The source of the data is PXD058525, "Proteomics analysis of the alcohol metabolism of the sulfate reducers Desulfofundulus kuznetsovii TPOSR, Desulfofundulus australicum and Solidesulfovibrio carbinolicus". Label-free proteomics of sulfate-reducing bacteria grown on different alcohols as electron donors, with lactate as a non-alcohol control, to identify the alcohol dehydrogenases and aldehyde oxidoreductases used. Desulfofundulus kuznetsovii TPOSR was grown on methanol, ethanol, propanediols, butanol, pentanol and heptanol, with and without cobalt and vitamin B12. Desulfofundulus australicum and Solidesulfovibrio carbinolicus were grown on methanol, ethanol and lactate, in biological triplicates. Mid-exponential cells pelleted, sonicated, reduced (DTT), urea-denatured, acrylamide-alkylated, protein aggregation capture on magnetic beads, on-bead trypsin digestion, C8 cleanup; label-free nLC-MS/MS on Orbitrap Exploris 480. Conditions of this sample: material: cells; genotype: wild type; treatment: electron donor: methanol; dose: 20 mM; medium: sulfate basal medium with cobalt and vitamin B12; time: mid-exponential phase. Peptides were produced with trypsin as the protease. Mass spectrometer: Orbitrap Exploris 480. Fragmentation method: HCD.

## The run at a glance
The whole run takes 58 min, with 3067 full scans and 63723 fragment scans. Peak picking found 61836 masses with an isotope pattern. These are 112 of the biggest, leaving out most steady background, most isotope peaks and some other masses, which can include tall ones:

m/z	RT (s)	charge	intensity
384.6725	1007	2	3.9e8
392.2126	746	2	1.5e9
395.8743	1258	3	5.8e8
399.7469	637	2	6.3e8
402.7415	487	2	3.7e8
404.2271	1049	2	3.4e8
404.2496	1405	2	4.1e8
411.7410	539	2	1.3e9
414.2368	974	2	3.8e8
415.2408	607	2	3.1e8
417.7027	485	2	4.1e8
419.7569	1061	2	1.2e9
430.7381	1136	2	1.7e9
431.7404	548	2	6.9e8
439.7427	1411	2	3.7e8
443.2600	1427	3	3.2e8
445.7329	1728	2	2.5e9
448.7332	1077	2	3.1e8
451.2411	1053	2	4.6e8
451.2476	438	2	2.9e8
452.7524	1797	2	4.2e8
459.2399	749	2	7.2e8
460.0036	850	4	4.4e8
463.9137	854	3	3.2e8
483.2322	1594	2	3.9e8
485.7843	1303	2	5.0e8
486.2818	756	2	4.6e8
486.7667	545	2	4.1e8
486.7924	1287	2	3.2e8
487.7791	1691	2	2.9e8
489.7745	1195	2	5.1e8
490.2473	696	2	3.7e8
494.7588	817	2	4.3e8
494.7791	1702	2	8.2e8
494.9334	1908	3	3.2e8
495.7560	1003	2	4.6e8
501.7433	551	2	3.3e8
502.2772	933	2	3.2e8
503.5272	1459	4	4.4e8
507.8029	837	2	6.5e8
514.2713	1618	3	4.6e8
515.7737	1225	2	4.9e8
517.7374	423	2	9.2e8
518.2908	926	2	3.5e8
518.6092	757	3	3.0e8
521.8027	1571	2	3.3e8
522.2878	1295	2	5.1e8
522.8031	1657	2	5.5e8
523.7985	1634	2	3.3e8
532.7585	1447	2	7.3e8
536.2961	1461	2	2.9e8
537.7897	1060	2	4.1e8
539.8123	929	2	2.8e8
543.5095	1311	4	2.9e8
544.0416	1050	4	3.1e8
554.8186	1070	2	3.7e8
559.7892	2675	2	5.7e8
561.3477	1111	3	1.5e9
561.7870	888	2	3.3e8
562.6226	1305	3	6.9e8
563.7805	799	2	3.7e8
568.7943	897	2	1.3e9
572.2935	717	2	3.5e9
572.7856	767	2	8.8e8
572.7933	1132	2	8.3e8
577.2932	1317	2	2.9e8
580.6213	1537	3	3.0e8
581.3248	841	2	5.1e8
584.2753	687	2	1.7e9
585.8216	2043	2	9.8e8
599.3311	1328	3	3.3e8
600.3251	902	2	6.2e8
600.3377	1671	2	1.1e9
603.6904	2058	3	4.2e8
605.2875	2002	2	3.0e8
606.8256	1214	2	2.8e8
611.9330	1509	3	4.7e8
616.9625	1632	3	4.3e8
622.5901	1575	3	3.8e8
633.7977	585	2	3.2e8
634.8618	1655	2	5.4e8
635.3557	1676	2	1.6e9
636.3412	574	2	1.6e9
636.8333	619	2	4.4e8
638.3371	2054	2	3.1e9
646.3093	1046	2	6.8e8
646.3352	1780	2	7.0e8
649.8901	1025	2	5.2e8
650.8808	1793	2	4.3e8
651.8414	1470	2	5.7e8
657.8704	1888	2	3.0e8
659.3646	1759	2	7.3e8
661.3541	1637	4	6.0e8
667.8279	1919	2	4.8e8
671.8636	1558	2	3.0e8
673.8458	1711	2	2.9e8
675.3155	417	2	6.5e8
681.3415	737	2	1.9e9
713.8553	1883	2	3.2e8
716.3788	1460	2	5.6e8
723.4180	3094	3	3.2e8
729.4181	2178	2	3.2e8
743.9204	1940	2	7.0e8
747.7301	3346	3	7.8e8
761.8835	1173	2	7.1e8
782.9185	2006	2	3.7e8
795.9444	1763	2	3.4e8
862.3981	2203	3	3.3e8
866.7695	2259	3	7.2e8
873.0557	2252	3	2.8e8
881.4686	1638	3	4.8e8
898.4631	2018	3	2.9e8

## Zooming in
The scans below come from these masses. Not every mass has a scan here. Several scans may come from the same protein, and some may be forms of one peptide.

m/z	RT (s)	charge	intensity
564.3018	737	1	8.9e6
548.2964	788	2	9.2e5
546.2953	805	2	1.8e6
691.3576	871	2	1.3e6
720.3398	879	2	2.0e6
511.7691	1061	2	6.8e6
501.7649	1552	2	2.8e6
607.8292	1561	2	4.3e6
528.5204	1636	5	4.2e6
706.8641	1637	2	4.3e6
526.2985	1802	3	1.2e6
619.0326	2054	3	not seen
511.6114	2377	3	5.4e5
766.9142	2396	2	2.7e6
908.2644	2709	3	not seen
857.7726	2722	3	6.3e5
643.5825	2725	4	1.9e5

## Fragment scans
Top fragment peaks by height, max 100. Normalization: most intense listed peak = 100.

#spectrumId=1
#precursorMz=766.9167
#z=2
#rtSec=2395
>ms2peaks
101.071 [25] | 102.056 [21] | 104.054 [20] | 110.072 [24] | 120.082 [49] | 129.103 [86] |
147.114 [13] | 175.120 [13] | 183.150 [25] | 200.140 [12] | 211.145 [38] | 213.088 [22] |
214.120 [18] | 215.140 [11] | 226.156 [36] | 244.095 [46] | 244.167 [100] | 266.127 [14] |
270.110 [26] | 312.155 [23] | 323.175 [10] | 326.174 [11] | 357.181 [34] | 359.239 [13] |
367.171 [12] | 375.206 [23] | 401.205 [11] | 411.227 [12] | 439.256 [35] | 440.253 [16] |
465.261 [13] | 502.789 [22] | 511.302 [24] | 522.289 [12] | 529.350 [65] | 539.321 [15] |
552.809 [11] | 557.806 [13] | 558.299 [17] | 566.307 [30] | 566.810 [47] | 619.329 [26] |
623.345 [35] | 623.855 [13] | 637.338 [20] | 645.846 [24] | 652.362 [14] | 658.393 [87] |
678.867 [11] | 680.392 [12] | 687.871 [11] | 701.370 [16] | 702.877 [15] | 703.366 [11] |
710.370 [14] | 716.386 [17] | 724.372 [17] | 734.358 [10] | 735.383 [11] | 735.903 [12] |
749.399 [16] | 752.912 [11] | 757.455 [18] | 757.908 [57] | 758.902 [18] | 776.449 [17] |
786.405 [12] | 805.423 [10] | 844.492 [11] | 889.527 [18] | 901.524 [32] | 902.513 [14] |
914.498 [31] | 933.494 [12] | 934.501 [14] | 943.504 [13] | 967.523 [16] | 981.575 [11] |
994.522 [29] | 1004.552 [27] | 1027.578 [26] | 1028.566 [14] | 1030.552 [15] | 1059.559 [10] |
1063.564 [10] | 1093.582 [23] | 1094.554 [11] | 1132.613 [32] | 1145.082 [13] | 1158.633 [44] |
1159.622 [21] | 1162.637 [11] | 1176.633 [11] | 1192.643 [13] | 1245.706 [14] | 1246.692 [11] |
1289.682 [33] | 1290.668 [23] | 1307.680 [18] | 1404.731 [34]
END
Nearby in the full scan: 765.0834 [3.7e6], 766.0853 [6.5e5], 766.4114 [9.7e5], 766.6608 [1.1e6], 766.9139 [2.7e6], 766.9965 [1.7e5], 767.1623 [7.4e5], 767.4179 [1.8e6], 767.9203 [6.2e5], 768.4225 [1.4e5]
Fragment ions:
* 147.114 = y1 +K
* 244.167 = y2 +P
* 375.206 = y3 +M
* 619.329 = y5 +IM
* 734.358 = y6 +D
* 994.522 = y8 +FL
* 1093.582 = y9 +V
* 1192.643 = y10 +V
* 1307.680 = y11 +D
* 1404.731 = y12 +P
* 702.877 = y12 2+
* 226.156 = b2 +KP
* 440.253 = b4 +DV
* 539.321 = b5 +V
* 914.498 = b8 +FLD
* 1027.578 = b9 +I
* 1158.633 = b10 +M
* 1289.682 = b11 +M
* 129.103 = y1-H2O
* 1290.668 = y11-NH3
* 323.175 = b3-H2O
* 522.289 = b5-NH3
* 757.908 = parent-H2O 2+
* 312.155 = PDV internal
* 411.227 = PDVV internal
* 104.054 = imm(M)
* 120.082 = imm(F)
Call: KPDVVFLDIMMPK 99%
Source protein: Response regulator (C3Y92_03435, A0A4P6HHT8, Solidesulfovibrio carbinolicus)
Likely interfering peptide: VNASIKPSALFSQAKPMDFEGSVEGILAR, 4+, precursor 766.41. Ions: y1 175.120, b2 214.120, y3 359.239, y5 529.350, y6 658.393, y8 844.492, b10 981.575, y10 1030.552

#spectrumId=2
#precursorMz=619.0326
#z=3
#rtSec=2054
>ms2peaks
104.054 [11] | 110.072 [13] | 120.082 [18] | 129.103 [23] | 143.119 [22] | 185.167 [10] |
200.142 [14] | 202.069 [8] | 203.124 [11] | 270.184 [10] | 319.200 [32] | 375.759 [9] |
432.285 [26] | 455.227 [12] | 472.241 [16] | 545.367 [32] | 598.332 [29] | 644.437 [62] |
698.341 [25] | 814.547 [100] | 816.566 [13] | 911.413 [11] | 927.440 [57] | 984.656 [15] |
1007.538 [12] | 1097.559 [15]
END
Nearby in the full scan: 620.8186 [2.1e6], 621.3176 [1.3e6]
Fragment ions:
* 319.200 = y3 +TAK
* 432.285 = y4 +L
* 545.367 = y5 +L
* 644.437 = y6 +V
* 814.547 = y8 +GI
* 984.656 = y10 +GI
* 472.241 = b4
* 698.341 = b6 +PE
* 927.440 = b9 +ATG
* 1097.559 = b11 +IG
* 129.103 = y1-H2O
* 200.142 = y2-H2O
* 455.227 = b9-H2O 2+
* 270.184 = GIV internal
Call: VKEDPEATGIGIVLLTAK via the M+1 peak 99%
Source protein: Response regulator (C3Y92_03435, A0A4P6HHT8, Solidesulfovibrio carbinolicus)

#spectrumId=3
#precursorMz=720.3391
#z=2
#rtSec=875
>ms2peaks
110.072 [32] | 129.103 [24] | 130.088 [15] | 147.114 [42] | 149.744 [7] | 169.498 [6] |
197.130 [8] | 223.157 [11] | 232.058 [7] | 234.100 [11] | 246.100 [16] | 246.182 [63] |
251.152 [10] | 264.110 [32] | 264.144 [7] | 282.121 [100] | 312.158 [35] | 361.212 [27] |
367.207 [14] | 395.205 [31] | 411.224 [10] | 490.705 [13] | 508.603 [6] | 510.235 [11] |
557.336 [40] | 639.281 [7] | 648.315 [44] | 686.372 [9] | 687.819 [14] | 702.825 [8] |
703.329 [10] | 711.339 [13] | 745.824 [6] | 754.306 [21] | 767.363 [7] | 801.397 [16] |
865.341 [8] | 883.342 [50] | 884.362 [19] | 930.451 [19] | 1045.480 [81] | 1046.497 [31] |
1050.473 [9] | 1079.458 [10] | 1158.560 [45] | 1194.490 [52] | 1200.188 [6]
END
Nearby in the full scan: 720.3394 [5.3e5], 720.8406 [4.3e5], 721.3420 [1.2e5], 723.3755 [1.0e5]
Fragment ions:
* 147.114 = y1 +K
* 246.182 = y2 +V
* 361.212 = y3 +D
* 557.336 = y5 +PV
* 686.372 = y6 +E
* 801.397 = y7 +D
* 930.451 = y8 +E
* 1045.480 = y9 +D
* 1158.560 = y10 +I
* 648.315 = y11 2+ +H
* 282.121 = b3 +GSH
* 395.205 = b4 +I
* 510.235 = b5 +D
* 639.281 = b6 +E
* 754.306 = b7 +D
* 883.342 = b8 +E
* 490.705 = b9 2+ +P
* 1079.458 = b10 +V
* 1194.490 = b11 +D
* 129.103 = y1-H2O
* 130.088 = y1-NH3
* 264.110 = b3-H2O
* 865.341 = b8-H2O
* 711.339 = parent-H2O 2+
* 197.130 = PV internal
* 223.157 = HI-CO internal
* 251.152 = HI internal
* 312.158 = PVD internal
* 411.224 = PVDV internal
* 110.072 = imm(H)
Call: GSHIDEDEPVDVK 99%
Source protein: NADH-quinone oxidoreductase subunit I (nuoI, A0A4P6HNV3, Solidesulfovibrio carbinolicus)

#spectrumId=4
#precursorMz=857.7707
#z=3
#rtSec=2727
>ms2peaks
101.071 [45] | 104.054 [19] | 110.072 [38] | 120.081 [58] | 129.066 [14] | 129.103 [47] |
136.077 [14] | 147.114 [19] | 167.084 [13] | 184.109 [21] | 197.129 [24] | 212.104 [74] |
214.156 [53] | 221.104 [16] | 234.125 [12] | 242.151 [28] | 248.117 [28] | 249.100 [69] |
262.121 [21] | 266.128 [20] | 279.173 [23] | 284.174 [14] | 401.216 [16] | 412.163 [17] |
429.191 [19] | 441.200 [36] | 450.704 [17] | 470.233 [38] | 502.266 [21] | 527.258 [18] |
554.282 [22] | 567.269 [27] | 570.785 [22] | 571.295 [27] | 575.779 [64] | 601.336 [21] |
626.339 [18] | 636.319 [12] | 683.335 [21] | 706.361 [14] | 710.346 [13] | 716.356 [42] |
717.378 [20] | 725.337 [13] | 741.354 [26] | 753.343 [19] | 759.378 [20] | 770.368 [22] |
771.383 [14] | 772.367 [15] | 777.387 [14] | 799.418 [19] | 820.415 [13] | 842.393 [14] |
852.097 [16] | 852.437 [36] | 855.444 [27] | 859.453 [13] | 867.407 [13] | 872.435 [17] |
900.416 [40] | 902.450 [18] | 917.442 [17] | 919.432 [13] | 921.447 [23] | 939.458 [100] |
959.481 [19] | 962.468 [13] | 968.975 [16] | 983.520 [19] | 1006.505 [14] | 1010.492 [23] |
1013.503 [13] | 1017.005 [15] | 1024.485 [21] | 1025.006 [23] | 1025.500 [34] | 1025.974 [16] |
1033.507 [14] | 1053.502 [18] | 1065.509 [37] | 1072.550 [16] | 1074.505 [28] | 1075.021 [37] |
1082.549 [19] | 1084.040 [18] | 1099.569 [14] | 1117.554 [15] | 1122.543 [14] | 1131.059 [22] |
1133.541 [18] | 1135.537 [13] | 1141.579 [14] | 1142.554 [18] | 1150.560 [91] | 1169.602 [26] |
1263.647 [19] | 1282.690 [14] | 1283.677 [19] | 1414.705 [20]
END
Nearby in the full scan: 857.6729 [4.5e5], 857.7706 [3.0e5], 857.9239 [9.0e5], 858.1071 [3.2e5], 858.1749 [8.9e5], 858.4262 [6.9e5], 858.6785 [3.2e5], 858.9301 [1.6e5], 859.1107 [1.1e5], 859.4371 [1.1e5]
Fragment ions:
* 279.173 = y2 +FI
* 855.444 = y7
* 1169.602 = y10 +ADK
* 1282.690 = y11 +L
* 266.128 = b2 +QH
* 429.191 = b3 +Y
* 770.368 = b6 +INN
* 917.442 = b7 +F
* 1033.507 = b17 2+
* 626.339 = y5-NH3
* 741.354 = y6-NH3
* 1006.505 = y17-H2O 2+
* 248.117 = b2-H2O
* 249.100 = b2-NH3
* 412.163 = b3-NH3
* 753.343 = b6-NH3
* 900.416 = b7-NH3
* 450.704 = b7-NH3 2+
* 1013.503 = b8-NH3
* 570.785 = b9-H2O 2+
* 1025.006 = b17-NH3 2+
* 101.071 = a1
* 852.097 = parent-NH3 3+
* 104.054 = imm(M)
* 110.072 = imm(H)
* 120.081 = imm(F)
* 136.077 = imm(Y)
* 852.437 = parent-NH3 3+ isotope
* 1025.500 = b17-NH3 2+ isotope
Call: QHYINNFLQMLADKPDHINFI 99%
Source protein: Radical SAM protein (C3Y92_20455, A0A4P6HR62, Solidesulfovibrio carbinolicus)
Likely interfering peptide: QITDLLDAAGMKYHVYDETIPNPTDENVHK, 4+, precursor 857.67. Ions: y1 147.114, b2 242.151, y2 284.174, y8 939.458, y9 1053.502, y10 1150.560, y11 1263.647

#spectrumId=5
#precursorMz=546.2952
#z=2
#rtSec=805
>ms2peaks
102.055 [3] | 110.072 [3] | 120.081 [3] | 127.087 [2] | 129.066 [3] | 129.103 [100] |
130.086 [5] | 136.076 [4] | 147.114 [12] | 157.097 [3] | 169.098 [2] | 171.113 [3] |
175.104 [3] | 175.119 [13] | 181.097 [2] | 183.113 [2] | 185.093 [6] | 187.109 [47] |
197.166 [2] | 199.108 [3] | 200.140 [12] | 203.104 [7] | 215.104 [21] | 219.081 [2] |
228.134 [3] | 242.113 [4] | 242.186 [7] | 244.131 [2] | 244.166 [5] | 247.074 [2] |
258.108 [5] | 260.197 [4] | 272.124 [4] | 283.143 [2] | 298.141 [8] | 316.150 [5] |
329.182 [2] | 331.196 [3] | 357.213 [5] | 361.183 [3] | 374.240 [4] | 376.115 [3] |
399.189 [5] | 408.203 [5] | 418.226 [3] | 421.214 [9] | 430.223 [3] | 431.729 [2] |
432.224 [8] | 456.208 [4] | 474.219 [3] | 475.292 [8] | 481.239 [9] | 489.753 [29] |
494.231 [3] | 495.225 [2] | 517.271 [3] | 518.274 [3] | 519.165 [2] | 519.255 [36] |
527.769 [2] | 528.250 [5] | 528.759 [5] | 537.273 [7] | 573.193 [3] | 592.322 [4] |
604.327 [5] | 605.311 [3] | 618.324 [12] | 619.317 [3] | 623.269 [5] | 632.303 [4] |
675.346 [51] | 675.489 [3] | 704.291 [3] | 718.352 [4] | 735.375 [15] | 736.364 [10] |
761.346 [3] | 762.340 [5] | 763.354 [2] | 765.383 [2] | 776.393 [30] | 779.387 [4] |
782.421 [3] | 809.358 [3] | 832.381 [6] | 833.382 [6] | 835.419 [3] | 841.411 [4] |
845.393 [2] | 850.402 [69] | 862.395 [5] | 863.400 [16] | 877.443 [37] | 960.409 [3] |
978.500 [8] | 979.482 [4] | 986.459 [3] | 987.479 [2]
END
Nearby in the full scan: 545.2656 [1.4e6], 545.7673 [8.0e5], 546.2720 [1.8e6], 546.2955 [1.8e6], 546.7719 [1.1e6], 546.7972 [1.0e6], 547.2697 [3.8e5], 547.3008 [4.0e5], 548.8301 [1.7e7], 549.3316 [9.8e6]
Fragment ions:
* 147.114 = y1 +K
* 260.197 = y2 +L
* 374.240 = y3 +N
* 475.292 = y4 +T
* 604.327 = y5 +E
* 735.375 = y6 +M
* 850.402 = y7 +D
* 978.500 = y8 +K
* 489.753 = y8 2+
* 242.186 = b2 +LK
* 357.213 = b3 +D
* 718.352 = b6 +MET
* 832.381 = b7 +N
* 129.103 = y1-H2O
* 130.086 = y1-NH3
* 833.382 = y7-NH3
* 481.239 = y8-NH3 2+
* 329.182 = TNL internal
* 102.055 = imm(E)
Call: LKDMETNLK 99%
Source protein: Magnesium transporter MgtE intracellular domain-containing protein (C3Y92_02075, A0A4P6HGA6, Solidesulfovibrio carbinolicus)
Likely interfering peptide: DVTTGVSAADR, 2+, precursor 546.27. Ions: y1 175.119, b2 215.104, b3 316.150, y3 361.183, y4 432.224, b5 474.219, y5 519.255, y6 618.324, y7 675.346, y8 776.393, y9 877.443

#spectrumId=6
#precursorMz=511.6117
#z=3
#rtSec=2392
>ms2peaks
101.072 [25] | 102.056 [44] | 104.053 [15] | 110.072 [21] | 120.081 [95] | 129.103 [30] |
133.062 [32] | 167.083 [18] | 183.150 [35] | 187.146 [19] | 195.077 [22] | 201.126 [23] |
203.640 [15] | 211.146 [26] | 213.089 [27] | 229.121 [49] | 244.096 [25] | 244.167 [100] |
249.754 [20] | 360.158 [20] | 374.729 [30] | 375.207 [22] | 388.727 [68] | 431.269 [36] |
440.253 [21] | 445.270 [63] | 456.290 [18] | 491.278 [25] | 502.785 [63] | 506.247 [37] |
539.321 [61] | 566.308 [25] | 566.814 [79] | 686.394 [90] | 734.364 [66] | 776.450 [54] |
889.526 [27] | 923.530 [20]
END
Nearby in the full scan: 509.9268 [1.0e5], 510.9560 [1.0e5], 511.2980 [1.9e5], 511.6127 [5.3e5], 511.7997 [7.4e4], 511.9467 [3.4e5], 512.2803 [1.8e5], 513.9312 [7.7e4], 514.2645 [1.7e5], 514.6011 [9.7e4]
Same neutral mass as scan 1, in a different charge state and at about the same time. Recurring here: scan 1's b4, b5, y2, y3 and y6.
Fragment ions:
* 244.167 = y2 +PK
* 375.207 = y3 +M
* 506.247 = y4 +M
* 734.364 = y6 +DI
* 440.253 = b4
* 539.321 = b5 +V
* 686.394 = b6 +F
* 129.103 = y1-H2O
* 360.158 = DIM internal
* 104.053 = imm(M)
* 120.081 = imm(F)
Call: KPDVVFLDIMMPK 90%
Source protein: Response regulator (C3Y92_03435, A0A4P6HHT8, Solidesulfovibrio carbinolicus)

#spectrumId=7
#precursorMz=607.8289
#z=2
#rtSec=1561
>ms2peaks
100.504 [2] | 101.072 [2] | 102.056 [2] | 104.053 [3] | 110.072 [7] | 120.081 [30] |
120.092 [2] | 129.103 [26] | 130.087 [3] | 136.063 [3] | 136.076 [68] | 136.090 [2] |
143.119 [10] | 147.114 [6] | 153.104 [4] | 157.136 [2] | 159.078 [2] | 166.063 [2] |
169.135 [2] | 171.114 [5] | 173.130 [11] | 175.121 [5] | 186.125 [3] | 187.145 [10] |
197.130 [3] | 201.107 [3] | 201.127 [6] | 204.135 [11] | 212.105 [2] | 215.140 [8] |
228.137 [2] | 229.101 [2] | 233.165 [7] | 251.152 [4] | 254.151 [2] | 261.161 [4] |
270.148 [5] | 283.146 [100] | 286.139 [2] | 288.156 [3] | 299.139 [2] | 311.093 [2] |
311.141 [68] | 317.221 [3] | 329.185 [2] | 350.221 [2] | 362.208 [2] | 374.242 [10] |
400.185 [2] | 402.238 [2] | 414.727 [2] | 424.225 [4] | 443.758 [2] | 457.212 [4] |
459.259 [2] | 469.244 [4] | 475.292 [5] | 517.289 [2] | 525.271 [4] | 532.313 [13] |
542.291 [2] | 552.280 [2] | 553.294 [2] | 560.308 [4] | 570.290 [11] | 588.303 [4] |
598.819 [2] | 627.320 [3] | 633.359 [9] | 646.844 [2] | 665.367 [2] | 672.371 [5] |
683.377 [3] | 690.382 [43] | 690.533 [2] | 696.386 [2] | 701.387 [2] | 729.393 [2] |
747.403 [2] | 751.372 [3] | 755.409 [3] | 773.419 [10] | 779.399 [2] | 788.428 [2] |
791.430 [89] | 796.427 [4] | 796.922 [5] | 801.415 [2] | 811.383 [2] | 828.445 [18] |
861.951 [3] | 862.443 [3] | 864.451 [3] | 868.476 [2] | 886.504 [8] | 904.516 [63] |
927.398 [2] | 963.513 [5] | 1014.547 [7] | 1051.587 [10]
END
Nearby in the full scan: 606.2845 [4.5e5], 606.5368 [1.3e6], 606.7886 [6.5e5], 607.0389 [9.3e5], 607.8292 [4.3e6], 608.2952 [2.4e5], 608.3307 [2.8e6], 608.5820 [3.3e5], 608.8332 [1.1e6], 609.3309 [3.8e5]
Fragment ions:
* 147.114 = y1 +K
* 204.135 = y2 +G
* 317.221 = y3 +I
* 374.242 = y4 +G
* 475.292 = y5 +T
* 532.313 = y6 +G
* 633.359 = y7 +T
* 690.382 = y8 +G
* 791.430 = y9 +T
* 904.516 = y10 +I
* 1051.587 = y11 +F
* 311.141 = b2 +YF
* 424.225 = b3 +I
* 525.271 = b4 +T
* 129.103 = y1-H2O
* 130.087 = y1-NH3
* 186.125 = y2-H2O
* 672.371 = y8-H2O
* 773.419 = y9-H2O
* 886.504 = y10-H2O
* 443.758 = y10-H2O 2+
* 517.289 = y11-H2O 2+
* 283.146 = a2
* 598.819 = parent-H2O 2+
* 143.119 = GI-CO internal
* 159.078 = TG internal
* 171.114 = GI internal
* 187.145 = IT-CO internal
* 197.130 = IT-H2O internal
* 215.140 = IT internal
* 228.137 = GIG internal
* 233.165 = FI-CO internal
* 261.161 = FI internal
* 329.185 = GTGI internal
* 362.208 = FIT internal
* 120.081 = imm(F)
* 136.076 = imm(Y)
Call: YFITGTGTGIGK 99%
Source protein: ATP-dependent dethiobiotin synthetase BioD (bioD, A0A4P6HL86, Solidesulfovibrio carbinolicus)

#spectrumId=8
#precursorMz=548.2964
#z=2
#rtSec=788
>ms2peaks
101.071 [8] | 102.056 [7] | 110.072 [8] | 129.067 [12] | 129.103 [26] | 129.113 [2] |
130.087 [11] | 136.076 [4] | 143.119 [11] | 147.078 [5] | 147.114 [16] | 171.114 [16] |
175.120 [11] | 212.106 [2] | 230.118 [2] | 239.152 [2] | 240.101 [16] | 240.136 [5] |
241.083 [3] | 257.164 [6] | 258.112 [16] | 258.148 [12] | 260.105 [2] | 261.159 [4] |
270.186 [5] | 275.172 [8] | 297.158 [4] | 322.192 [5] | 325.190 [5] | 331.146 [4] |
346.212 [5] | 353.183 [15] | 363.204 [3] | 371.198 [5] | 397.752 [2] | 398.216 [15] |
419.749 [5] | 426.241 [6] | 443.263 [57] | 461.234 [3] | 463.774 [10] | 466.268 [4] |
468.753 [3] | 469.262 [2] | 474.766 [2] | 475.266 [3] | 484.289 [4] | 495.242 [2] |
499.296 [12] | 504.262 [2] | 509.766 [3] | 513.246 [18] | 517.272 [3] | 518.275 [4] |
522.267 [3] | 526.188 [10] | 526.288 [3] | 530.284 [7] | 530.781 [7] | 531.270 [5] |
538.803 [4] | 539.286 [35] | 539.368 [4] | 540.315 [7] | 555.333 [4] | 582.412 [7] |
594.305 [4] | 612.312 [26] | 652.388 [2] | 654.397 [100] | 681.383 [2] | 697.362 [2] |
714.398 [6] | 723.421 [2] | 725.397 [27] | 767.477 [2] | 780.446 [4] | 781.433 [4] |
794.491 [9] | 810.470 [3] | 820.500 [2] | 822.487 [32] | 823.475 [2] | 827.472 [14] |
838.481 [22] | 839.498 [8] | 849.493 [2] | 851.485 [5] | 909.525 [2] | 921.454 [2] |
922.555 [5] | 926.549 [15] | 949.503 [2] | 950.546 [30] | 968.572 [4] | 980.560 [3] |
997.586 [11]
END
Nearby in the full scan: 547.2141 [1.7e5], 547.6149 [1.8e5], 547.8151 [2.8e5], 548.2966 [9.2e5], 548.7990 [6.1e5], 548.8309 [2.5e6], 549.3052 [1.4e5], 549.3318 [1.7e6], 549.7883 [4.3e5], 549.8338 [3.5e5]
Fragment ions:
* 147.114 = y1 +K
* 261.159 = y3 +GG
* 398.216 = y4 +H
* 513.246 = y5 +D
* 612.312 = y6 +V
* 725.397 = y7 +L
* 363.204 = y7 2+
* 838.481 = y8 +L
* 419.749 = y8 2+
* 258.112 = b2 +EQ
* 371.198 = b3 +L
* 484.289 = b4 +L
* 129.103 = y1-H2O
* 130.087 = y1-NH3
* 495.242 = y5-H2O
* 594.305 = y6-H2O
* 949.503 = y9-NH3
* 474.766 = y9-H2O 2+
* 475.266 = y9-NH3 2+
* 240.101 = b2-H2O
* 241.083 = b2-NH3
* 353.183 = b3-H2O
* 466.268 = b4-H2O
* 102.056 = a1
* 230.118 = a2
* 539.286 = parent-H2O 2+
* 101.071 = imm(Q)
* 110.072 = imm(H)
Call: EQLLVDHGGK 99%
Source protein: NADH-quinone oxidoreductase subunit I (nuoI, A0A4P6HNV3, Solidesulfovibrio carbinolicus)
Likely interfering peptide: VAVLRDPAQK, 2+, precursor 548.83. Ions: b2 171.114, b3 270.186, y2 275.172, y3 346.212, y4 443.263, b5 539.368, b6 654.397, y6 714.398, b8 822.487, y8 926.549, b9 950.546, y9 997.586

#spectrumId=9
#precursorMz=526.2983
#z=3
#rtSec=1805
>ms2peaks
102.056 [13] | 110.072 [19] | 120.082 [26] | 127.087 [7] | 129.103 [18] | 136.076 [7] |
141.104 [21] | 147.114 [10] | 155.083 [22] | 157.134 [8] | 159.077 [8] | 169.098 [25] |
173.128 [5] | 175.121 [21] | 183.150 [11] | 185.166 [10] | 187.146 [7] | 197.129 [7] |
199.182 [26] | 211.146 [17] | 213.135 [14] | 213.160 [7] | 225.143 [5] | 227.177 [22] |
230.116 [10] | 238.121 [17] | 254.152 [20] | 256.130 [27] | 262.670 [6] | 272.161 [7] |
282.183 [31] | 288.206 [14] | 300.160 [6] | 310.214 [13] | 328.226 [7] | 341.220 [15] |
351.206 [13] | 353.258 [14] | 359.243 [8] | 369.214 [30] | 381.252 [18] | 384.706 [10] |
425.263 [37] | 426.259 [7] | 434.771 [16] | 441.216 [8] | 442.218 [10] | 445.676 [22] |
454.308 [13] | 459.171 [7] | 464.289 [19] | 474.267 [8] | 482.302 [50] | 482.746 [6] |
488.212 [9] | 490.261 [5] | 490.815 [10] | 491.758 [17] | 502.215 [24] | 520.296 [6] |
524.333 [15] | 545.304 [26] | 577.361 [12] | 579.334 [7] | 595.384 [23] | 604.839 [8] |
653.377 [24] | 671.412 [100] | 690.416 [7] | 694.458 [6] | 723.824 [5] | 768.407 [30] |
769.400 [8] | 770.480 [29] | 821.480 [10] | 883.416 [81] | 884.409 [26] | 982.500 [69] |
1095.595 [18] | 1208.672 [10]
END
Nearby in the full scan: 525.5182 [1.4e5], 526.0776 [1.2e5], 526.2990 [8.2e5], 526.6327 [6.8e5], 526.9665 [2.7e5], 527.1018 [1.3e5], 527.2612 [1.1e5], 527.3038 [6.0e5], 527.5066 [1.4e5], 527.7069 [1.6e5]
Fragment ions:
* 175.121 = y1 +R
* 288.206 = y2 +I
* 425.263 = y3 +H
* 213.135 = y3 2+
* 524.333 = y4 +V
* 262.670 = y4 2+
* 653.377 = y5 +E
* 768.407 = y6 +D
* 384.706 = y6 2+
* 883.416 = y7 +D
* 442.218 = y7 2+
* 982.500 = y8 +V
* 491.758 = y8 2+
* 1095.595 = y9 +I
* 1208.672 = y10 +L
* 604.839 = y10 2+
* 155.083 = b2 +PG
* 256.130 = b3 +T
* 369.214 = b4 +I
* 482.302 = b5 +L
* 595.384 = b6 +I
* 694.458 = b7 +V
* 254.152 = y4-NH3 2+
* 482.746 = y8-H2O 2+
* 238.121 = b3-H2O
* 351.206 = b4-H2O
* 464.289 = b5-H2O
* 127.087 = a2
* 341.220 = a4
* 454.308 = a5
* 520.296 = parent-H2O 3+
* 159.077 = GT internal
* 185.166 = IV-CO internal
* 199.182 = IL-CO internal
* 213.160 = IV internal
* 227.177 = IL internal
* 272.161 = GTI internal
* 310.214 = TIL-H2O internal
* 328.226 = TIL internal
* 102.056 = imm(E)
* 110.072 = imm(H)
Call: PGTILIVDDEVHIR 99%
Source protein: Response regulator (C3Y92_03435, A0A4P6HHT8, Solidesulfovibrio carbinolicus)

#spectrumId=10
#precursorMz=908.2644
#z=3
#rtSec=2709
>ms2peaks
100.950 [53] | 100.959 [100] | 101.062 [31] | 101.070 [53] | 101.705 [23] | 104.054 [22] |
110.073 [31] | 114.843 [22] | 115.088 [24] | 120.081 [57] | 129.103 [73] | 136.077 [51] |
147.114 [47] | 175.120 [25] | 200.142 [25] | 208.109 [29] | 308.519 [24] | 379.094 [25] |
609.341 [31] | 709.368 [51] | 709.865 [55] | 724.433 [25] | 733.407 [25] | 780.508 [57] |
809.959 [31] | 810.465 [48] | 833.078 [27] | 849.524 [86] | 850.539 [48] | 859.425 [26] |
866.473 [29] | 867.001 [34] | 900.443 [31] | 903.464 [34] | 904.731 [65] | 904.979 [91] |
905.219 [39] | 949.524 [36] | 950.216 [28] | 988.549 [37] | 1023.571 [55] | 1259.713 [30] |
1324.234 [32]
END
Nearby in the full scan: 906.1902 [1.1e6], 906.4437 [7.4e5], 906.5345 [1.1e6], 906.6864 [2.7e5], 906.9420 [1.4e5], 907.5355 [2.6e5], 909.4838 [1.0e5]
Fragment ions: -
Call: unassigned

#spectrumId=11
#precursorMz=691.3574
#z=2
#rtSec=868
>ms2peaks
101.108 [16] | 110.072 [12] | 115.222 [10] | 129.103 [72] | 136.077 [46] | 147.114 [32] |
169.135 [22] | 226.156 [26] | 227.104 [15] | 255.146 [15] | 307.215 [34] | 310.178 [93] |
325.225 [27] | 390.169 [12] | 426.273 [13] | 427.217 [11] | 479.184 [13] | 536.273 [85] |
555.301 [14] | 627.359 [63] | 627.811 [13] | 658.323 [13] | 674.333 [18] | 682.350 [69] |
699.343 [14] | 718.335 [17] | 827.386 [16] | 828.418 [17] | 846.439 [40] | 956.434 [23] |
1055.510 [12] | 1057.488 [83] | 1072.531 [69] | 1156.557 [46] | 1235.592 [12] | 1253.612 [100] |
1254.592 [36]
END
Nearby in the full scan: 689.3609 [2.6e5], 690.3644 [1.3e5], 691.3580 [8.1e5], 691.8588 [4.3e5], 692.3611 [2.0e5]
Fragment ions:
* 147.114 = y1 +K
* 310.178 = y2 +Y
* 536.273 = y4 +PE
* 699.343 = y5 +Y
* 956.434 = y7 +EQ
* 1057.488 = y8 +T
* 1156.557 = y9 +V
* 1253.612 = y10 +P
* 226.156 = b2 +KP
* 325.225 = b3 +V
* 426.273 = b4 +T
* 846.439 = b7 +EQY
* 1072.531 = b9 +PE
* 1235.592 = b10 +Y
* 129.103 = y1-H2O
* 307.215 = b3-H2O
* 1055.510 = b9-NH3
* 101.108 = a1
* 682.350 = parent-H2O 2+
* 227.104 = PE internal
* 390.169 = YPE internal
* 136.077 = imm(Y)
Call: KPVTEQYPEYK 99%
Source protein: NADH-quinone oxidoreductase subunit I (nuoI, A0A4P6HNV3, Solidesulfovibrio carbinolicus)

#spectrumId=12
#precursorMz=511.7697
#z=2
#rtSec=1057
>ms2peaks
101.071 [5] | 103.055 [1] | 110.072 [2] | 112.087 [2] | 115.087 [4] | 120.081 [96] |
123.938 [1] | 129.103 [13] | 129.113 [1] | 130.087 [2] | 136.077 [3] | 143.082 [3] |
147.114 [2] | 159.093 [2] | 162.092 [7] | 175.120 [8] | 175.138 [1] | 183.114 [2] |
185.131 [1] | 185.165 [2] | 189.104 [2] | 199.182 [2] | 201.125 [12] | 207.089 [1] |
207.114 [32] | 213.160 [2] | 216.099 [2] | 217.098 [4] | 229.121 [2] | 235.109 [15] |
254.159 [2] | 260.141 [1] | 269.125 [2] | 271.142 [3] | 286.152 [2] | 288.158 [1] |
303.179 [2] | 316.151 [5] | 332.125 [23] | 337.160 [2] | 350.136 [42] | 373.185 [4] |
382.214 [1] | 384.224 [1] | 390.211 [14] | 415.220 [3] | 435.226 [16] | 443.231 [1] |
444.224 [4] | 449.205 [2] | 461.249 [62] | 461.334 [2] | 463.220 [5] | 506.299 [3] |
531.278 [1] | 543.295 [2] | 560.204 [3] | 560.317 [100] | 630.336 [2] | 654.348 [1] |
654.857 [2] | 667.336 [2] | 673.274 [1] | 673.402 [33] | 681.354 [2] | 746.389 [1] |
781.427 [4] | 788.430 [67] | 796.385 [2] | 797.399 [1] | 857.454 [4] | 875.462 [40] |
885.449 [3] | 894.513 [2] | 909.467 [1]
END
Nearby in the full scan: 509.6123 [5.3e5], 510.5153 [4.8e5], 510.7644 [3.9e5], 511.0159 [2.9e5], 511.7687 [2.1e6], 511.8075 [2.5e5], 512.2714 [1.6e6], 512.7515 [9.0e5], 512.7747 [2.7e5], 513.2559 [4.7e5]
Fragment ions:
* 175.120 = y1 +R
* 303.179 = y2 +Q
* 390.211 = y3 +S
* 461.249 = y4 +A
* 560.317 = y5 +V
* 673.402 = y6 +I
* 788.430 = y7 +D
* 875.462 = y8 +S
* 235.109 = b2 +FS
* 350.136 = b3 +D
* 463.220 = b4 +I
* 286.152 = y2-NH3
* 373.185 = y3-NH3
* 444.224 = y4-NH3
* 543.295 = y5-NH3
* 857.454 = y8-H2O
* 217.098 = b2-H2O
* 332.125 = b3-H2O
* 207.114 = a2
* 435.226 = a4
* 185.165 = IV-CO internal
* 201.125 = DI-CO internal
* 213.160 = IV internal
* 216.099 = SQ internal
* 229.121 = DI internal
* 316.151 = SDI internal
* 415.220 = SDIV internal
* 101.071 = imm(Q)
* 112.087 = imm(R-NH3)
* 120.081 = imm(F)
* 129.113 = imm(R)
Call: FSDIVASQR 99%
Source protein: Radical SAM protein (C3Y92_20455, A0A4P6HR62, Solidesulfovibrio carbinolicus)

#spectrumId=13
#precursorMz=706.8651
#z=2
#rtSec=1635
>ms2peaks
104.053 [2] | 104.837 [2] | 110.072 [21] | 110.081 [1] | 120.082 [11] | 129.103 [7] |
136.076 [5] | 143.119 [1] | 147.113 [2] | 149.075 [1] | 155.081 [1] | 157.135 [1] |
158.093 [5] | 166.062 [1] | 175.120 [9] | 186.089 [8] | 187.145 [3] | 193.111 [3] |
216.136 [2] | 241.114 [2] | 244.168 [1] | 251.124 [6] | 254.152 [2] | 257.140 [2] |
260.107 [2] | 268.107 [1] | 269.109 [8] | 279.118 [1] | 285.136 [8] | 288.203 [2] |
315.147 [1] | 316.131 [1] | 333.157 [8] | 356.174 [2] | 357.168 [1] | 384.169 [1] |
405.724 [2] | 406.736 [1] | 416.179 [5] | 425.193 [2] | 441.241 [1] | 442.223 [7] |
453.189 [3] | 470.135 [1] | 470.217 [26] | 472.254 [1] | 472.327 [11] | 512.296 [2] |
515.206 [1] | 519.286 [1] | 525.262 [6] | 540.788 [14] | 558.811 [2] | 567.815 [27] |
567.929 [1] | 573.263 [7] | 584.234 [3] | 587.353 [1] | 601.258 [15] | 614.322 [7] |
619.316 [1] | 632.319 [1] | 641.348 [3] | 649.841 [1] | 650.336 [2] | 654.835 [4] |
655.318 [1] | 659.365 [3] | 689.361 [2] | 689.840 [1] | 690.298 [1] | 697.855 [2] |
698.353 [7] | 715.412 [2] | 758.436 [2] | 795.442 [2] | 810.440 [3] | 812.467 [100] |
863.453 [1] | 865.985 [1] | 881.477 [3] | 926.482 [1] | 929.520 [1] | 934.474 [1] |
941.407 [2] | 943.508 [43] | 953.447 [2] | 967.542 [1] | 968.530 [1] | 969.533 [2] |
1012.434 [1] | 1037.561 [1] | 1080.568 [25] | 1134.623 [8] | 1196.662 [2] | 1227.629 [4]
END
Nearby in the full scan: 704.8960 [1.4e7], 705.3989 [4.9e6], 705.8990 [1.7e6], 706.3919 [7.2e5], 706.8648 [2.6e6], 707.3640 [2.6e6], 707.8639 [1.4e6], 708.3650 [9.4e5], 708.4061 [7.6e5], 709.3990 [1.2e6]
Fragment ions:
* 175.120 = y1 +R
* 288.203 = y2 +L
* 472.327 = y4 +AI
* 587.353 = y5 +D
* 715.412 = y6 +Q
* 812.467 = y7 +P
* 406.736 = y7 2+
* 943.508 = y8 +M
* 472.254 = y8 2+
* 1080.568 = y9 +H
* 540.788 = y9 2+
* 1227.629 = y10 +F
* 614.322 = y10 2+
* 649.841 = y11 2+ +A
* 186.089 = b2 +NA
* 333.157 = b3 +F
* 470.217 = b4 +H
* 601.258 = b5 +M
* 941.407 = b8 +PQD
* 1012.434 = b9 +A
* 795.442 = y7-NH3
* 926.482 = y8-NH3
* 315.147 = b3-H2O
* 316.131 = b3-NH3
* 453.189 = b4-NH3
* 584.234 = b5-NH3
* 158.093 = a2
* 442.223 = a4
* 573.263 = a5
* 697.855 = parent-H2O 2+
* 698.353 = parent-NH3 2+
* 241.114 = HM-CO internal
* 257.140 = FH-CO internal
* 269.109 = HM internal
* 285.136 = FH internal
* 356.174 = AFH internal
* 416.179 = FHM internal
* 104.053 = imm(M)
* 110.072 = imm(H)
* 120.082 = imm(F)
* 650.336 = y11 2+ isotope
Call: NAFHMPQDAILR 99%
Source protein: Radical SAM protein (C3Y92_20455, A0A4P6HR62, Solidesulfovibrio carbinolicus)

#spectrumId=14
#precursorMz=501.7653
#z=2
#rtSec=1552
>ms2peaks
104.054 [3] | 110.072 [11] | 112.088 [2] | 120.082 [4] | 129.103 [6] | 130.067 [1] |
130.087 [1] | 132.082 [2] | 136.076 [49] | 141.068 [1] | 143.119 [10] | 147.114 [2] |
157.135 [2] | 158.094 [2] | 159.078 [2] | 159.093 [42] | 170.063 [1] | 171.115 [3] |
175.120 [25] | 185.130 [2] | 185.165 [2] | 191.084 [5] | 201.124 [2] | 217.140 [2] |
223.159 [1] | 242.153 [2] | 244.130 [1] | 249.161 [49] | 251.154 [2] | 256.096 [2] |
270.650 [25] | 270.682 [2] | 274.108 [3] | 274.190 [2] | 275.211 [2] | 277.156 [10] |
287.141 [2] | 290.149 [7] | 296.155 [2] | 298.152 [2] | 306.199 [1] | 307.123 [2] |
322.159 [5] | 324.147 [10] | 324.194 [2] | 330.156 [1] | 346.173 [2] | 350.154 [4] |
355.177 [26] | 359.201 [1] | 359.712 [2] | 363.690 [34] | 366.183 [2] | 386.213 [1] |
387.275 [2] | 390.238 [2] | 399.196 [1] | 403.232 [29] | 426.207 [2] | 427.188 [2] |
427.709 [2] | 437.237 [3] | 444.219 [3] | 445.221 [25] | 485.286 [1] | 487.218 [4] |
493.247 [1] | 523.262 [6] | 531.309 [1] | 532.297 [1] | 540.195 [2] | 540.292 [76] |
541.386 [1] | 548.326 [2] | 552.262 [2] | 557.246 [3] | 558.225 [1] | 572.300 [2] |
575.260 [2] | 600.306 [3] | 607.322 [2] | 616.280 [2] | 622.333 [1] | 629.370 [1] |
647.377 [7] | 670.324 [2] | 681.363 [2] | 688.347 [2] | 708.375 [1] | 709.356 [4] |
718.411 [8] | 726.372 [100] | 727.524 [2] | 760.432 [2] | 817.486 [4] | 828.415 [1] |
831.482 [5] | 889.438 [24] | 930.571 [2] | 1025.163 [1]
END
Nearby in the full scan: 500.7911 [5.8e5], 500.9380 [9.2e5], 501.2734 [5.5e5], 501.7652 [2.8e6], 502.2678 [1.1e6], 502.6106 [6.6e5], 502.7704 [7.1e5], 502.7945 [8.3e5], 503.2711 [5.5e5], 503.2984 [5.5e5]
Fragment ions:
* 175.120 = y1 +R
* 290.149 = y2 +D
* 403.232 = y3 +L
* 540.292 = y4 +H
* 270.650 = y4 2+
* 726.372 = y5 +W
* 363.690 = y5 2+
* 889.438 = y6 +Y
* 445.221 = y6 2+
* 277.156 = b2 +LY
* 828.415 = b6
* 158.094 = y1-NH3
* 523.262 = y4-NH3
* 355.177 = y5-NH3 2+
* 249.161 = a2
* 493.247 = parent-NH3 2+
* 223.159 = HL-CO internal
* 251.154 = HL internal
* 296.155 = WH-CO internal
* 322.159 = YW-CO internal
* 324.147 = WH internal
* 350.154 = YW internal
* 552.262 = WHLD internal
* 110.072 = imm(H)
* 112.088 = imm(R-NH3)
* 136.076 = imm(Y)
* 159.093 = imm(W)
Call: LYWHLDR 99%
Source protein: Radical SAM protein (C3Y92_20455, A0A4P6HR62, Solidesulfovibrio carbinolicus)

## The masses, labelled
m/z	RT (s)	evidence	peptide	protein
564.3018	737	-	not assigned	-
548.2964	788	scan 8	EQLLVDHGGK	nuoI
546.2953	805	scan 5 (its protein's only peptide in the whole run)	LKDMETNLK	Magnesium transporter MgtE intracellular domain-containing protein (A0A4P6HGA6) (rests on one peptide)
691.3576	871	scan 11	KPVTEQYPEYK	nuoI
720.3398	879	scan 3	GSHIDEDEPVDVK	nuoI
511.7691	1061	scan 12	FSDIVASQR	Radical SAM protein (A0A4P6HR62)
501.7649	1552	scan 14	LYWHLDR	Radical SAM protein (A0A4P6HR62)
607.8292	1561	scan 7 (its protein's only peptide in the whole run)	YFITGTGTGIGK	bioD (rests on one peptide)
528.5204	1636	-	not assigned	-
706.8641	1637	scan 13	NAFHMPQDAILR	Radical SAM protein (A0A4P6HR62)
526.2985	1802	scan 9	PGTILIVDDEVHIR	Response regulator (A0A4P6HHT8)
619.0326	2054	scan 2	VKEDPEATGIGIVLLTAK via the M+1 peak	Response regulator (A0A4P6HHT8)
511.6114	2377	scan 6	KPDVVFLDIMMPK	Response regulator (A0A4P6HHT8)
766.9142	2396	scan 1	KPDVVFLDIMMPK	Response regulator (A0A4P6HHT8)
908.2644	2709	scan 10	not assigned	-
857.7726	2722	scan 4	QHYINNFLQMLADKPDHINFI	Radical SAM protein (A0A4P6HR62)
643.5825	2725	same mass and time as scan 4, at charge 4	QHYINNFLQMLADKPDHINFI	Radical SAM protein (A0A4P6HR62)

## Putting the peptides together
- Scans 1, 2, 6 and 9: 3 peptides of Response regulator (C3Y92_03435, A0A4P6HHT8, Solidesulfovibrio carbinolicus). These scans cover residues 2-15, 50-62 and 72-89 of its 128 residues.
- Scans 3, 8 and 11: 3 peptides of NADH-quinone oxidoreductase subunit I (nuoI, A0A4P6HNV3, Solidesulfovibrio carbinolicus). These scans cover residues 33-43, 141-150 and 169-181 of its 185 residues.
- Scans 4, 12, 13 and 14: 4 peptides of Radical SAM protein (C3Y92_20455, A0A4P6HR62, Solidesulfovibrio carbinolicus). These scans cover residues 18-24, 66-77, 314-322 and 345-365 of its 365 residues.